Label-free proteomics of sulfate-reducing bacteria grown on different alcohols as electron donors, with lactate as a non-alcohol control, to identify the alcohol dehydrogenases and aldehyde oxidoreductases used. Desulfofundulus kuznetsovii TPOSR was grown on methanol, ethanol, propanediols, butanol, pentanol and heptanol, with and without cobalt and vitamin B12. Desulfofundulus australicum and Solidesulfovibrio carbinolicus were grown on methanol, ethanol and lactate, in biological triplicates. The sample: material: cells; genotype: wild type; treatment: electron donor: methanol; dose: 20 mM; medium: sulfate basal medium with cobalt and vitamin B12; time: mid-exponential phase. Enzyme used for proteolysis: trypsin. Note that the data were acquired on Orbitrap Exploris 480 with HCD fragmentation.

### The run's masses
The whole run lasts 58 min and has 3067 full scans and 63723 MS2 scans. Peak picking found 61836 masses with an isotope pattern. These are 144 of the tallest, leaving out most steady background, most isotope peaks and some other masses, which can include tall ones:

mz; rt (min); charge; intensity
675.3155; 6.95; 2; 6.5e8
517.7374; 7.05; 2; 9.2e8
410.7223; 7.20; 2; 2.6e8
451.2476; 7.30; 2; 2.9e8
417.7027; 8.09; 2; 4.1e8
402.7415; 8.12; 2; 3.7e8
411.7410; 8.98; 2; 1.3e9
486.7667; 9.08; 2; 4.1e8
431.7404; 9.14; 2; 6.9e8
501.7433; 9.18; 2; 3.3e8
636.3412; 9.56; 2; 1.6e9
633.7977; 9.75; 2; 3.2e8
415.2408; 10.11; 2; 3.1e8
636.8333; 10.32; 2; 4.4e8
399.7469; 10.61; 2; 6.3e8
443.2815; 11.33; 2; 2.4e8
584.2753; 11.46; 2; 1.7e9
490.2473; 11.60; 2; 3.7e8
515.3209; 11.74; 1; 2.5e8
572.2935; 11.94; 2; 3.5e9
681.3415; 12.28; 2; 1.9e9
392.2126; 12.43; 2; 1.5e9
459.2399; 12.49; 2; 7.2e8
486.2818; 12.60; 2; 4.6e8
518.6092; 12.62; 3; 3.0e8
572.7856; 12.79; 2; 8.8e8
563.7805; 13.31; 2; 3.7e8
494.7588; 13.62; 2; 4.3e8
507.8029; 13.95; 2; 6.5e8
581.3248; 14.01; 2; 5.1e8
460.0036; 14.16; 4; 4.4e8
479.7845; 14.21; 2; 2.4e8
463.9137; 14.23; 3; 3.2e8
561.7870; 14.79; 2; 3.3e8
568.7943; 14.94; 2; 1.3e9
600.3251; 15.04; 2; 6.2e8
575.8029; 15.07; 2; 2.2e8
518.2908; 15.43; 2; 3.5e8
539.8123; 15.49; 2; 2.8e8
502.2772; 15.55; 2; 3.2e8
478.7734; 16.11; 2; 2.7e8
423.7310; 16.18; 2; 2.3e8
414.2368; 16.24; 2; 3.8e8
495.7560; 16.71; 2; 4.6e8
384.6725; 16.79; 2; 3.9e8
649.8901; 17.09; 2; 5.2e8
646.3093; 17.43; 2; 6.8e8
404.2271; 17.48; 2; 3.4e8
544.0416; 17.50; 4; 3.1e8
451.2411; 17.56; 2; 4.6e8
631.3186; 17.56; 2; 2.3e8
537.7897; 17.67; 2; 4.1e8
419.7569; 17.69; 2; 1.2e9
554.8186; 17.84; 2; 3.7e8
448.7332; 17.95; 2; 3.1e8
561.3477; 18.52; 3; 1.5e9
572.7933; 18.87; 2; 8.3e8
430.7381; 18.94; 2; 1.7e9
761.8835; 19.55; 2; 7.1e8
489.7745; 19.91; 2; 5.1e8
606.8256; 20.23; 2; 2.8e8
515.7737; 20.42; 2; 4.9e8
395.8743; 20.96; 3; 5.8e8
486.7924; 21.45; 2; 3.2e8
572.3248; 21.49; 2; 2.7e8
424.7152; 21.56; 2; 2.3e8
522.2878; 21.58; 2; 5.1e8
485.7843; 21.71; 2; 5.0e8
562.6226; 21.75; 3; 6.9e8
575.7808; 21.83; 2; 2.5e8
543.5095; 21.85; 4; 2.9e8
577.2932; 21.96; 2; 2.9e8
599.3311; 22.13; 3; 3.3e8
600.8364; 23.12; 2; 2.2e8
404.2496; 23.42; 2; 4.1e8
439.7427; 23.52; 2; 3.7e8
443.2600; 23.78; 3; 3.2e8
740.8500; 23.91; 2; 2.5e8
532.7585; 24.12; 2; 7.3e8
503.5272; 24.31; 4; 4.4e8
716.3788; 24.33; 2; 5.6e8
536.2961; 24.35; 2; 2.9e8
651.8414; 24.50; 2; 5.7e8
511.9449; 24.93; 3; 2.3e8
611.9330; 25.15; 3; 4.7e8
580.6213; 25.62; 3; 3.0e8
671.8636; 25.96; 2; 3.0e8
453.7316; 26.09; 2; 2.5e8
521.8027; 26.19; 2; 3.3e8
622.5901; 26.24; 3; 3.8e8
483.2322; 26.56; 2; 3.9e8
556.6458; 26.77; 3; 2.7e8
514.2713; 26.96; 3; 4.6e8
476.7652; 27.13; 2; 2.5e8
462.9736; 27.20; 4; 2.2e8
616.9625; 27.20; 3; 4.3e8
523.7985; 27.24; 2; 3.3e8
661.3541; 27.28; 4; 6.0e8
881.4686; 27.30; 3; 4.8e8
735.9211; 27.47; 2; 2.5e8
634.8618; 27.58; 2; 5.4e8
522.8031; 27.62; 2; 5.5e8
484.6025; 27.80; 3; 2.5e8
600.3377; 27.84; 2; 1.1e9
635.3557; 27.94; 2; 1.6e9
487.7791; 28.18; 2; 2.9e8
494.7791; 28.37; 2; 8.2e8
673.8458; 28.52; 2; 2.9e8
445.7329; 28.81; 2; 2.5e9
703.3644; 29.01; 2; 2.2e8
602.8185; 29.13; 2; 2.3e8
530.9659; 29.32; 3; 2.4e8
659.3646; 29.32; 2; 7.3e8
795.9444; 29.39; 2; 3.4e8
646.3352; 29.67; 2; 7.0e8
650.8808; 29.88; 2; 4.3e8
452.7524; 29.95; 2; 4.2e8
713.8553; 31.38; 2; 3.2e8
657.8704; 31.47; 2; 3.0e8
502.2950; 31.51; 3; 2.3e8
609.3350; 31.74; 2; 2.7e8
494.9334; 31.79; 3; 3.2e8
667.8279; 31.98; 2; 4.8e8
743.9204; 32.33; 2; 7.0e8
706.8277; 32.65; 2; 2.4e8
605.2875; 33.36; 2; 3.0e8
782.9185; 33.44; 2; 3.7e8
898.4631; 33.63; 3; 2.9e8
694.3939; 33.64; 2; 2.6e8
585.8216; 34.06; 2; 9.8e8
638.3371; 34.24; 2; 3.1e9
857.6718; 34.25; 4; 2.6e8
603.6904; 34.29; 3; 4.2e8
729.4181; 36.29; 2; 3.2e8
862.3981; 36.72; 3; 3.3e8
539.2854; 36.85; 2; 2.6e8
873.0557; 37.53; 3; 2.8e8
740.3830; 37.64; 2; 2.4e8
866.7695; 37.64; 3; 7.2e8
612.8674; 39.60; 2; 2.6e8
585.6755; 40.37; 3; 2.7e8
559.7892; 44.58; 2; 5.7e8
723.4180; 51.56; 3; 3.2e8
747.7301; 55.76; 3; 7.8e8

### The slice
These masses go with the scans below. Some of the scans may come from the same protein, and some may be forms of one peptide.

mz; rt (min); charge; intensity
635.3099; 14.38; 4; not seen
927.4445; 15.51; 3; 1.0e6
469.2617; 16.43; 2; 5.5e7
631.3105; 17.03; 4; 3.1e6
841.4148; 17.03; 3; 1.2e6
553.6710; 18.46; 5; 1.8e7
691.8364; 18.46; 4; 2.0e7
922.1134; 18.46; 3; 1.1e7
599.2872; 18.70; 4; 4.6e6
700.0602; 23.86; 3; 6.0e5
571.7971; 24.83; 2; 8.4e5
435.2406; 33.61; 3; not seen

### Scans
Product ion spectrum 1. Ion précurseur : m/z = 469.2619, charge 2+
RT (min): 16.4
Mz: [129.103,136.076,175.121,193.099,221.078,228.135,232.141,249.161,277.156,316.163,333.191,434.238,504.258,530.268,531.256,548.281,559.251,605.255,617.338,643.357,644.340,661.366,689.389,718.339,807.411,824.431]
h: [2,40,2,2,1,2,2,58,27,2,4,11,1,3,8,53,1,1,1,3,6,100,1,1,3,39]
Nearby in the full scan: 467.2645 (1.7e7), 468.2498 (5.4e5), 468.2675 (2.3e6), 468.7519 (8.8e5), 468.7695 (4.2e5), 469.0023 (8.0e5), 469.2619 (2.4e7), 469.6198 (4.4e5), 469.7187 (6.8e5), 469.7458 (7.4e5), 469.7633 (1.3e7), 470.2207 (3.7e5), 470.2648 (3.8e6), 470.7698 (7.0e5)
Match: IYINTTGR, probability 99%
Assignments:
Imm-Y 136.076
y1 175.121
int(IN) 228.135
y2 232.141
a2 249.161
b2 277.156
y3-NH3 316.163
y3 333.191
y4 434.238
y5-H2O 530.268
y5-NH3 531.256
y5 548.281
y6-H2O 643.357
y6-NH3 644.340
y6 661.366
y7-NH3 807.411
y7 824.431

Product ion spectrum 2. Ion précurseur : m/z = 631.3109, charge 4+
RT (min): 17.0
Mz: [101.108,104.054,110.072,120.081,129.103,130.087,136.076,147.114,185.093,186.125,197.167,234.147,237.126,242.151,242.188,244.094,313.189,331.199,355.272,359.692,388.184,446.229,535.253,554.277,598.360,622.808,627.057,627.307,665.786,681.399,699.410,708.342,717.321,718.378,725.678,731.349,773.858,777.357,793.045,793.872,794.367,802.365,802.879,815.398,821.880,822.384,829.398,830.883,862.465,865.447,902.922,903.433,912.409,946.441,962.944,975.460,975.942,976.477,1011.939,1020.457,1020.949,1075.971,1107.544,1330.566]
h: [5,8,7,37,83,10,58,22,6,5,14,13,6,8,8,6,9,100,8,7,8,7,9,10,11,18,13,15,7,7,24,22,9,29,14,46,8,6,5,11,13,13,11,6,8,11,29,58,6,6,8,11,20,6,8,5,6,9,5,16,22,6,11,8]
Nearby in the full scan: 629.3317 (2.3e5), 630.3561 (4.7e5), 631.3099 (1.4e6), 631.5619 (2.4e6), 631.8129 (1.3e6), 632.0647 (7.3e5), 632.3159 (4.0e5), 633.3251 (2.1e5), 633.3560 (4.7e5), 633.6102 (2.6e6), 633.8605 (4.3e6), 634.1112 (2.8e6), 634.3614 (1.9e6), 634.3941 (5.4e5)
Match: KIIQDTYGGMGNHGGGAFSGKDPSK, probability 99%
Assignments:
a1 101.108
Imm-M 104.054
Imm-H 110.072
Imm-F 120.081
y1-H2O 129.103
y1-NH3 130.087
Imm-Y 136.076
y1 147.114
int(PS) 185.093
int(GK) 186.125
y2 234.147
int(IQ) 242.151
b2 242.188
int(QD) 244.094
y3-H2O 313.189
y3 331.199
b3 355.272
y7²⁺ 359.692
int(SGKD) 388.184
y4 446.229
y17³⁺ 535.253
b10²⁺ 554.277
b5 598.360
y13²⁺ 622.808
precursor-NH3⁴⁺ 627.057
precursor-NH3⁴⁺ M+1 627.307
b6-H2O 681.399
b6 699.410
b13²⁺ 708.342
y7 718.378
b22³⁺ 731.349
y16²⁺ 773.858
b16²⁺ 793.872
b16²⁺ M+1 794.367
y17²⁺ 802.365
y18-H2O²⁺ 821.880
y18-NH3²⁺ 822.384
b17²⁺ 829.398
y18²⁺ 830.883
b7 862.465
y8 865.447
b18²⁺ 902.922
y19²⁺ 912.409
b19²⁺ 946.441
y20²⁺ 962.944
y10-NH3 976.477
y21-NH3²⁺ 1011.939
y21²⁺ 1020.457
y22-NH3²⁺ 1075.971
b10 1107.544

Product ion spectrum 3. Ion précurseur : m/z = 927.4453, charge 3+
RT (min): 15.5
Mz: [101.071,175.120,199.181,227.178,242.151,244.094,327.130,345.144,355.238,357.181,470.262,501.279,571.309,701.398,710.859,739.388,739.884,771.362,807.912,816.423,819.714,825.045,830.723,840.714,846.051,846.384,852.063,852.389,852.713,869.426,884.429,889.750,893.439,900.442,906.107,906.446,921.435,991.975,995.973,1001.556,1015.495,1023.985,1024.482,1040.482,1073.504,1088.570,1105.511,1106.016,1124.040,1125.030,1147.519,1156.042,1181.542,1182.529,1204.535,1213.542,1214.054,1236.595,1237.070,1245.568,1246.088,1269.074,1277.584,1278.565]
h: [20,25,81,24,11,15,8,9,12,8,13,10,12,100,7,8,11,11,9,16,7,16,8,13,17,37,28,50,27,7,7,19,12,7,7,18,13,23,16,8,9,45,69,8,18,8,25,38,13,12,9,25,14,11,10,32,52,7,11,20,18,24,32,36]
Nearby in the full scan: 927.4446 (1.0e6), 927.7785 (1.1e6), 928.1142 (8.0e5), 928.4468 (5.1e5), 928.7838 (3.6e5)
Match: IIQDTYGGM[Oxidation]GNHGGGAFSGKDPSKVDR, probability 99%
Assignments:
Imm-Q 101.071
y1 175.120
a2 199.181
b2 227.178
int(IQ) 242.151
int(QD) 244.094
int(QDT-H2O) 327.130
int(QDT) 345.144
b3 355.238
int(IQD) 357.181
b4 470.262
y9²⁺ 501.279
b5 571.309
y6 701.398
y14²⁺ 710.859
y15²⁺ 739.388
y15²⁺ M+1 739.884
y16²⁺ 807.912
y7 816.423
y18-H2O²⁺ 884.429
y26³⁺ 889.750
y18²⁺ 893.439
precursor-CH4SO³⁺ 906.107
precursor-CH4SO³⁺ M+1 906.446
precursor-H2O³⁺ 921.435
y21-CH4SO²⁺ 991.975
y9 1001.556
y21²⁺ 1023.985
y21²⁺ M+1 1024.482
b21²⁺ 1040.482
y10 1088.570
y22²⁺ 1105.511
y22²⁺ M+1 1106.016
y23-CH4SO²⁺ 1124.040
y23-NH3²⁺ 1147.519
y23²⁺ 1156.042
y24-H2O²⁺ 1204.535
y24²⁺ 1213.542
y24²⁺ M+1 1214.054
b25-H2O²⁺ 1237.070
b25²⁺ 1246.088
y25-NH3²⁺ 1269.074
y25²⁺ 1277.584

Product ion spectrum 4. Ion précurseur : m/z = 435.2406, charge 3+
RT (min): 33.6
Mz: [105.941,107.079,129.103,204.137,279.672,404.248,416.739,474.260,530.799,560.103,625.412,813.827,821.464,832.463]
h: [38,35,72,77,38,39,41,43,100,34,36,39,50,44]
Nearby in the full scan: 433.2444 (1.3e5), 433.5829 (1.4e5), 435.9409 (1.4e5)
Match: SGVLDFLRPDGK, probability 90%
Assignments:
y1-H2O 129.103
y2 204.137
y7²⁺ 416.739
y8²⁺ 474.260
y9²⁺ 530.799
y7 832.463

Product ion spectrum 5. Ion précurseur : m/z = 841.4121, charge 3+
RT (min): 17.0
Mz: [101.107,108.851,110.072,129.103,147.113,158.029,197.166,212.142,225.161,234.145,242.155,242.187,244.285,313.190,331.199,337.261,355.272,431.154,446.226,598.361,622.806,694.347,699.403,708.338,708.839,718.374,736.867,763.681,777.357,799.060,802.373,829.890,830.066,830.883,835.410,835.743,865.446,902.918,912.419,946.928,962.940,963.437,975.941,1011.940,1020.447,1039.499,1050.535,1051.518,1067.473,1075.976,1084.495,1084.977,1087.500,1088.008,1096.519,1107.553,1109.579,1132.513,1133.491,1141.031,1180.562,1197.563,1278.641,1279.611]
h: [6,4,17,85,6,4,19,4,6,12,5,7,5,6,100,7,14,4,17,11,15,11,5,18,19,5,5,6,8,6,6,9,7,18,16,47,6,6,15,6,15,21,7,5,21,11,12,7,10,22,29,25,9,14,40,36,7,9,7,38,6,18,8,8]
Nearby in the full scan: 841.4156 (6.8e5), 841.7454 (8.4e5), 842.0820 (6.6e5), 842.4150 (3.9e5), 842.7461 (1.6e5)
The same neutral mass as scan 2, at another charge and at about the same time. The peaks in common include that scan's y7, y8, y13²⁺, y17²⁺, y18²⁺, y19²⁺, y20²⁺ and y21²⁺.
Match: KIIQDTYGGMGNHGGGAFSGKDPSK, probability 99%
Assignments:
a1 101.107
Imm-H 110.072
y1-H2O 129.103
y1 147.113
b2-NH3 225.161
y2 234.145
b2 242.187
y3-H2O 313.190
y3 331.199
b3-H2O 337.261
b3 355.272
y4 446.226
b5 598.361
y13²⁺ 622.806
b6 699.403
b13²⁺ 708.338
b13²⁺ M+1 708.839
y7 718.374
y17²⁺ 802.373
y18²⁺ 830.883
precursor-H2O³⁺ 835.410
precursor-NH3³⁺ 835.743
y8 865.446
b18²⁺ 902.918
y19²⁺ 912.419
y20²⁺ 962.940
y20²⁺ M+1 963.437
y21-NH3²⁺ 1011.940
y21²⁺ 1020.447
y11 1050.535
y22-NH3²⁺ 1075.976
y22²⁺ 1084.495
b22-H2O²⁺ 1087.500
b22-NH3²⁺ 1088.008
b22²⁺ 1096.519
b10 1107.553
y23-NH3²⁺ 1132.513
y23²⁺ 1141.031
y24²⁺ 1197.563

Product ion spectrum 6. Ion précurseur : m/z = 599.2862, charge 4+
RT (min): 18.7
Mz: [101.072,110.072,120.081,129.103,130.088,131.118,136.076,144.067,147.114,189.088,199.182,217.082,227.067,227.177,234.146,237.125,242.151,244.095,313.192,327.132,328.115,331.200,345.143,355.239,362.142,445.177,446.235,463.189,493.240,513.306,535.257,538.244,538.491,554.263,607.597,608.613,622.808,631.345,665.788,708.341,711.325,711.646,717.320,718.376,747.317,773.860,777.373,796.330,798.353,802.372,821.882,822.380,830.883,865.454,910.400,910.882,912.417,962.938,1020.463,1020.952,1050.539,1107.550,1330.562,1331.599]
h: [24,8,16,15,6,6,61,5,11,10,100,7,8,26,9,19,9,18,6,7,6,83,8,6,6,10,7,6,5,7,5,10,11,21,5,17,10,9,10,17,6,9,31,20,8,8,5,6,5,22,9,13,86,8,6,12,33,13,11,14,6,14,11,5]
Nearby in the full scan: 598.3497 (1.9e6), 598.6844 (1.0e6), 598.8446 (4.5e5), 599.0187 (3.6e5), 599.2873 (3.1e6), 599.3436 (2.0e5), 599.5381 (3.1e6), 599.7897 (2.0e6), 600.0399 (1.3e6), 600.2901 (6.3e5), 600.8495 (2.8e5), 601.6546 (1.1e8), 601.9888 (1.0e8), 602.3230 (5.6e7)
Against scan 5, the neutral mass is about 128.10 Da lighter. The peaks in common include scan 5's y7, y8, y13²⁺, y17²⁺, y18²⁺, y19²⁺, y20²⁺ and y21²⁺. Moved by the same mass: scan 5's b3 to 227.177 (b2 here).
Match: IIQDTYGGMGNHGGGAFSGKDPSK, probability 99%
Assignments:
Imm-Q 101.072
Imm-H 110.072
Imm-F 120.081
y1-H2O 129.103
y1-NH3 130.088
Imm-Y 136.076
y1 147.114
int(DT-CO) 189.088
a2 199.182
int(DT) 217.082
b2 227.177
y2 234.146
int(IQ) 242.151
int(QD) 244.095
y3-H2O 313.192
int(QDT-H2O) 327.132
y3 331.200
int(QDT) 345.143
b3 355.239
y18³⁺ 554.263
y19³⁺ 608.613
y13²⁺ 622.808
y6 631.345
y15²⁺ 708.341
y7 718.376
y16²⁺ 773.860
y17²⁺ 802.372
y18-H2O²⁺ 821.882
y18-H2O²⁺ M+1 822.380
y18²⁺ 830.883
y8 865.454
y19²⁺ 912.417
y20²⁺ 962.938
y21²⁺ 1020.463
y12 1107.550

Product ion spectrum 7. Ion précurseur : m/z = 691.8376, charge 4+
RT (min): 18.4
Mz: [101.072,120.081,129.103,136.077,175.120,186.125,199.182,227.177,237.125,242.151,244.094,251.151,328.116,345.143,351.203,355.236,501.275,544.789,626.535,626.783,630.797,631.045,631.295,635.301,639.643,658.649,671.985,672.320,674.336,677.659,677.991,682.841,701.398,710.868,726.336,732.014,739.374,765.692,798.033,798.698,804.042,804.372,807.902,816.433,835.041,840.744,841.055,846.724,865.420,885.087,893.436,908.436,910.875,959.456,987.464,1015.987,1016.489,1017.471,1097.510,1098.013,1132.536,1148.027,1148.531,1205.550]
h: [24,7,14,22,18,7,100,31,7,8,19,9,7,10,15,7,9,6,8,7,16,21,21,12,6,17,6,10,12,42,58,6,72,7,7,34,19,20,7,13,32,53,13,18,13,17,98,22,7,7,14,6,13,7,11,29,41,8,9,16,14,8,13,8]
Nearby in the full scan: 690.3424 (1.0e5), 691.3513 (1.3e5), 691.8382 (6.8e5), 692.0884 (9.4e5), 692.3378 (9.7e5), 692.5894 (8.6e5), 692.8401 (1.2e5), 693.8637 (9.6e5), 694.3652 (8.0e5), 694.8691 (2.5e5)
Compared with scan 3, this peptide measures about 15.99 Da lighter. Recurring here: that scan's y1, y6, y7, y9²⁺, y14²⁺, y15²⁺, y16²⁺ and y18²⁺. Moved by the same mass, divided by the ion's charge: that scan's y21²⁺ to 1015.987, y22²⁺ to 1097.510, y23²⁺ to 1148.027, y24²⁺ to 1205.550.
Match: IIQDTYGGMGNHGGGAFSGKDPSKVDR, probability 99%
Assignments:
Imm-Q 101.072
Imm-F 120.081
Imm-Y 136.077
y1 175.120
int(GK) 186.125
a2 199.182
b2 227.177
int(IQ) 242.151
int(QD) 244.094
int(QDT) 345.143
y6²⁺ 351.203
b3 355.236
y9²⁺ 501.275
y10²⁺ 544.789
b12-H2O²⁺ 635.301
y19³⁺ 639.643
y20³⁺ 658.649
y21³⁺ 677.659
y21³⁺ M+1 677.991
y6 701.398
y14²⁺ 710.868
y22³⁺ 732.014
y15²⁺ 739.374
y23³⁺ 765.692
y24³⁺ 804.042
y24³⁺ M+1 804.372
y16²⁺ 807.902
y7 816.433
y25³⁺ 846.724
y18²⁺ 893.436
y20²⁺ 987.464
y21²⁺ 1015.987
y21²⁺ M+1 1016.489
y22²⁺ 1097.510
y22²⁺ M+1 1098.013
b11-H2O 1132.536
y23²⁺ 1148.027
y23²⁺ M+1 1148.531
y24²⁺ 1205.550

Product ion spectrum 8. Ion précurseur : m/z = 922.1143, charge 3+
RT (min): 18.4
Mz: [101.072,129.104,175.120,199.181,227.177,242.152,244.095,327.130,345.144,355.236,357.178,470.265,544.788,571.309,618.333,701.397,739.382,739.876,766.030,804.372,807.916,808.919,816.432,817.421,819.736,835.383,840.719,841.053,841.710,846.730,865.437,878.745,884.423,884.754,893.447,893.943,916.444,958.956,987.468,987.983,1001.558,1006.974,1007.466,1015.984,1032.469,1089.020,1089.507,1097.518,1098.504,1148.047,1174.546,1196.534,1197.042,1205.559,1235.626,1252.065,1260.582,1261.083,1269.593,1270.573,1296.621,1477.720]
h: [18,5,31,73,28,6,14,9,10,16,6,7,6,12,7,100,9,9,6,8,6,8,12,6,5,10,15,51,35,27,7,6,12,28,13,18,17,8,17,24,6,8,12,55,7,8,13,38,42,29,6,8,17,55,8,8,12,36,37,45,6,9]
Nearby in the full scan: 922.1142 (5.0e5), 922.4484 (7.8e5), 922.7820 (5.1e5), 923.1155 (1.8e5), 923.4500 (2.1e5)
The same neutral mass as scan 7, in a different charge state and at about the same time. The peaks in common include scan 7's y16²⁺, y18²⁺, y20²⁺, y21²⁺, y22²⁺, y23²⁺, y24²⁺ and y25³⁺.
Match: IIQDTYGGMGNHGGGAFSGKDPSKVDR, probability 99%
Assignments:
Imm-Q 101.072
y1 175.120
a2 199.181
b2 227.177
int(IQ) 242.152
int(QD) 244.095
int(QDT-H2O) 327.130
int(QDT) 345.144
b3 355.236
int(IQD) 357.178
b4 470.265
y10²⁺ 544.788
b5 571.309
y11²⁺ 618.333
y6 701.397
y15²⁺ 739.382
y15²⁺ M+1 739.876
y16²⁺ 807.916
y7 816.432
y25³⁺ 846.730
y18-H2O²⁺ 884.423
y18²⁺ 893.447
y18²⁺ M+1 893.943
precursor-NH3³⁺ 916.444
y19²⁺ 958.956
y20²⁺ 987.468
y9 1001.558
y21-H2O²⁺ 1006.974
y21-NH3²⁺ 1007.466
y21²⁺ 1015.984
b21²⁺ 1032.469
y22-NH3²⁺ 1089.020
y22²⁺ 1097.518
y23²⁺ 1148.047
y24-H2O²⁺ 1196.534
y24-NH3²⁺ 1197.042
y24²⁺ 1205.559
y11 1235.626
y25-H2O²⁺ 1260.582
y25-NH3²⁺ 1261.083
y25²⁺ 1269.593
b12-NH3 1270.573
y15 1477.720

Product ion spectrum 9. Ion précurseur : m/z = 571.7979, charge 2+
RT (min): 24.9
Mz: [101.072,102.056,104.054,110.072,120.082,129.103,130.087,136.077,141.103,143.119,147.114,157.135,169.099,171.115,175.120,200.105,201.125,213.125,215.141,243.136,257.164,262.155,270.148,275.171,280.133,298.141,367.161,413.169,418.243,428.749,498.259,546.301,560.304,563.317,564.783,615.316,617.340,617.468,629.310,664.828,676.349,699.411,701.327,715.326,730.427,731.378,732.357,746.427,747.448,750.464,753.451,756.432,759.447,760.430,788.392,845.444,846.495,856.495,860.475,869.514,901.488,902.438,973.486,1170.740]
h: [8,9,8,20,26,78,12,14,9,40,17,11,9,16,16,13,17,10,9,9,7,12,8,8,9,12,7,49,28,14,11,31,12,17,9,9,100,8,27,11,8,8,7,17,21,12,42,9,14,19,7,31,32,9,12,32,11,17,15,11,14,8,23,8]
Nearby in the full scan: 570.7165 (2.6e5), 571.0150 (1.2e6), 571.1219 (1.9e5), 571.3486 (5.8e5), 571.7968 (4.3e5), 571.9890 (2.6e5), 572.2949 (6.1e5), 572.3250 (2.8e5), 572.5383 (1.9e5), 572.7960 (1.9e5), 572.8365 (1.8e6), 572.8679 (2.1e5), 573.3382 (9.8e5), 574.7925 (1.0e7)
Match: [Gln->pyro-Glu]-QSVDIAQGVSR, probability 99%
Assignments:
Imm-Q 101.072
y1 175.120
y2 262.155
a3 270.148
b3-H2O 280.133
b3 298.141
b4 413.169
y4 418.243
y5 546.301
y6 617.340
y7 730.427
Apparently also in the isolation window: AVKLSQELLGDGEVQK, 3+, precursor 571.99. Ions: y1 147.114, b2 171.115, y2 275.171, y5 560.304, y7 732.357, b7 756.432, y8 845.444, b8 869.514

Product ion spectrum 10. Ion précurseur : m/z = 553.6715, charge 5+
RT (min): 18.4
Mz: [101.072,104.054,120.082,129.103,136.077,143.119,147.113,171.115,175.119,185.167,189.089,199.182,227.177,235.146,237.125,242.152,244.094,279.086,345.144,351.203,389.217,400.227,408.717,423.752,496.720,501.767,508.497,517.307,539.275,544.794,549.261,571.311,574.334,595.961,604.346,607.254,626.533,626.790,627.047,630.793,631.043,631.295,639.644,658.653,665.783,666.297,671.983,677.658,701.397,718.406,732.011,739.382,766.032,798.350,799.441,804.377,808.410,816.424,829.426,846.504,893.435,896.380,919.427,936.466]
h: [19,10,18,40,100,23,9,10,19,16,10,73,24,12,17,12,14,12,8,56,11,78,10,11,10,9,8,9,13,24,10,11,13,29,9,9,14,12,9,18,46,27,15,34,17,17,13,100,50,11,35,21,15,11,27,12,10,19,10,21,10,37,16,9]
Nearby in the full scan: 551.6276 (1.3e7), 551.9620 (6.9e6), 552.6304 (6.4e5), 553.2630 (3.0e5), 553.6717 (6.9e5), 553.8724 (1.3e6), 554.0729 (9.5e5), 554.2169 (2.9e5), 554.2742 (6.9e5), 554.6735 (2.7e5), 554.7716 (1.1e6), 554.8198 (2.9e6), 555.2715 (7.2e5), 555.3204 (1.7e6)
The same neutral mass as scan 8, at another charge and at about the same time. Shared peaks include that scan's b2, b5, y1, y6, y7, y10²⁺, y15²⁺ and y18²⁺.
Match: IIQDTYGGMGNHGGGAFSGKDPSKVDR, probability 99%
Assignments:
Imm-Q 101.072
Imm-M 104.054
Imm-F 120.082
Imm-Y 136.077
y1 175.119
a2 199.182
b2 227.177
int(IQ) 242.152
int(QD) 244.094
int(QDT) 345.144
y6²⁺ 351.203
y3 389.217
y7²⁺ 408.717
y4 517.307
y10²⁺ 544.794
b5 571.311
y18³⁺ 595.961
y5 604.346
y19³⁺ 639.644
y20³⁺ 658.653
y21³⁺ 677.658
y6 701.397
y22³⁺ 732.011
y15²⁺ 739.382
y7 816.424
y18²⁺ 893.435

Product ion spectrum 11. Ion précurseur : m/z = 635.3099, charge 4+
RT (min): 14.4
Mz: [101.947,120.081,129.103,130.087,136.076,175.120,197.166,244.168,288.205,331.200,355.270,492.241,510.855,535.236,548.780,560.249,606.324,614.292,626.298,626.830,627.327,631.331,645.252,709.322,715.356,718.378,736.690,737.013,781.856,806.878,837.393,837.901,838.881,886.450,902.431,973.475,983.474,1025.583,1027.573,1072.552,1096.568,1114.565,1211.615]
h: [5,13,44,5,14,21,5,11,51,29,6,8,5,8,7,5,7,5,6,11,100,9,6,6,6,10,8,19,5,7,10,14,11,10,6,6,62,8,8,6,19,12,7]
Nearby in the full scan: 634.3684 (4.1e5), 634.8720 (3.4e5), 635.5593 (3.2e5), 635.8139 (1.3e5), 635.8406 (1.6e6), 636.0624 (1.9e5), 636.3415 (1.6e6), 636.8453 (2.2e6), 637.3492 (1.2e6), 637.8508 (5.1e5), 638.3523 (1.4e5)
Against scan 2, the neutral mass is about 16.00 Da heavier. The peaks in common include that scan's b3, y3 and y7. Moved by the same mass, divided by the ion's charge: that scan's b17²⁺ to 837.393, b22³⁺ to 736.690, y16²⁺ to 781.856, y18²⁺ to 838.881.
Match: KIIQDTYGGM[Oxidation]GNHGGGAFSGKDPSK, probability 90%
Assignments:
Imm-F 120.081
y1-H2O 129.103
y1-NH3 130.087
Imm-Y 136.076
y3 331.200
b3 355.270
y13-NH3²⁺ 614.292
y7 718.378
b22³⁺ 736.690
y16²⁺ 781.856
y18-CH4SO²⁺ 806.878
b17²⁺ 837.393
b17²⁺ M+1 837.901
y18²⁺ 838.881

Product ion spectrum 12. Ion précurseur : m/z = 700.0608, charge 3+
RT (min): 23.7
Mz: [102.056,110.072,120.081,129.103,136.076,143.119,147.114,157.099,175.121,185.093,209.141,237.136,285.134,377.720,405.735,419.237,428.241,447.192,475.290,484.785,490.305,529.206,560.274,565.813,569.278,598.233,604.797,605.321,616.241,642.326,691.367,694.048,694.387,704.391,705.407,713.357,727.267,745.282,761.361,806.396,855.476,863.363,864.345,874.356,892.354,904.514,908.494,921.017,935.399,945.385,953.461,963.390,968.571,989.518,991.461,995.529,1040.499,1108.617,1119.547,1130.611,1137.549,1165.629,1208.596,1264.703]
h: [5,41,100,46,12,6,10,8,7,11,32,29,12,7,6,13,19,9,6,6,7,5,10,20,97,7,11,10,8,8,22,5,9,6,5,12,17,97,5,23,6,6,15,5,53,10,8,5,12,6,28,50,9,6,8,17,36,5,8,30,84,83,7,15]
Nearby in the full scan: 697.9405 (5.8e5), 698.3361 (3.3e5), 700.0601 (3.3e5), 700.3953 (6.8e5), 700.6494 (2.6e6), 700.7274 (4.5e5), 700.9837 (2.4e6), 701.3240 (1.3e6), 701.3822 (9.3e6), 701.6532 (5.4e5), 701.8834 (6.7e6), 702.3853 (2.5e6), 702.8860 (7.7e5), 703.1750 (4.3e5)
Match: KEVIFHTLPESLVDKNTK, probability 99%
Assignments:
Imm-E 102.056
Imm-H 110.072
Imm-F 120.081
y1-H2O 129.103
y1 147.114
y4-NH3²⁺ 237.136
b6²⁺ 377.720
b7-H2O²⁺ 419.237
b7²⁺ 428.241
b8²⁺ 484.785
y4 490.305
y10²⁺ 565.813
y5 605.321
precursor-H2O³⁺ 694.048
precursor-NH3³⁺ 694.387
y6 704.391
b7 855.476
y8 904.514
y16²⁺ 921.017
b8 968.571
y10 1130.611

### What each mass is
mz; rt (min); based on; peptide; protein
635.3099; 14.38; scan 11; KIIQDTYGGM[Oxidation]GNHGGGAFSGKDPSK; metK
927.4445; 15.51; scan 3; IIQDTYGGM[Oxidation]GNHGGGAFSGKDPSKVDR; metK
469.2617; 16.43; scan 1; IYINTTGR; metK
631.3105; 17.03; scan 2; KIIQDTYGGMGNHGGGAFSGKDPSK; metK
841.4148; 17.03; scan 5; KIIQDTYGGMGNHGGGAFSGKDPSK; metK
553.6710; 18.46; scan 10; IIQDTYGGMGNHGGGAFSGKDPSKVDR; metK
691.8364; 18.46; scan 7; IIQDTYGGMGNHGGGAFSGKDPSKVDR; metK
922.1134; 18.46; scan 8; IIQDTYGGMGNHGGGAFSGKDPSKVDR; metK
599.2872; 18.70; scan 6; IIQDTYGGMGNHGGGAFSGKDPSK; metK
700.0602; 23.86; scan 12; KEVIFHTLPESLVDKNTK; metK
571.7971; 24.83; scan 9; [Gln->pyro-Glu]-QSVDIAQGVSR; metK
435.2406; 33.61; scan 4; SGVLDFLRPDGK; metK

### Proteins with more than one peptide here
- Scans 1, 2, 3, 4, 5, 6, 7, 8, 9, 10, 11 and 12: 7 peptides of S-adenosylmethionine synthase (metK, A0A4P6HGM5, Solidesulfovibrio carbinolicus). These scans cover residues 103-113, 159-170, 209-234 and 250-277 of its 389 residues.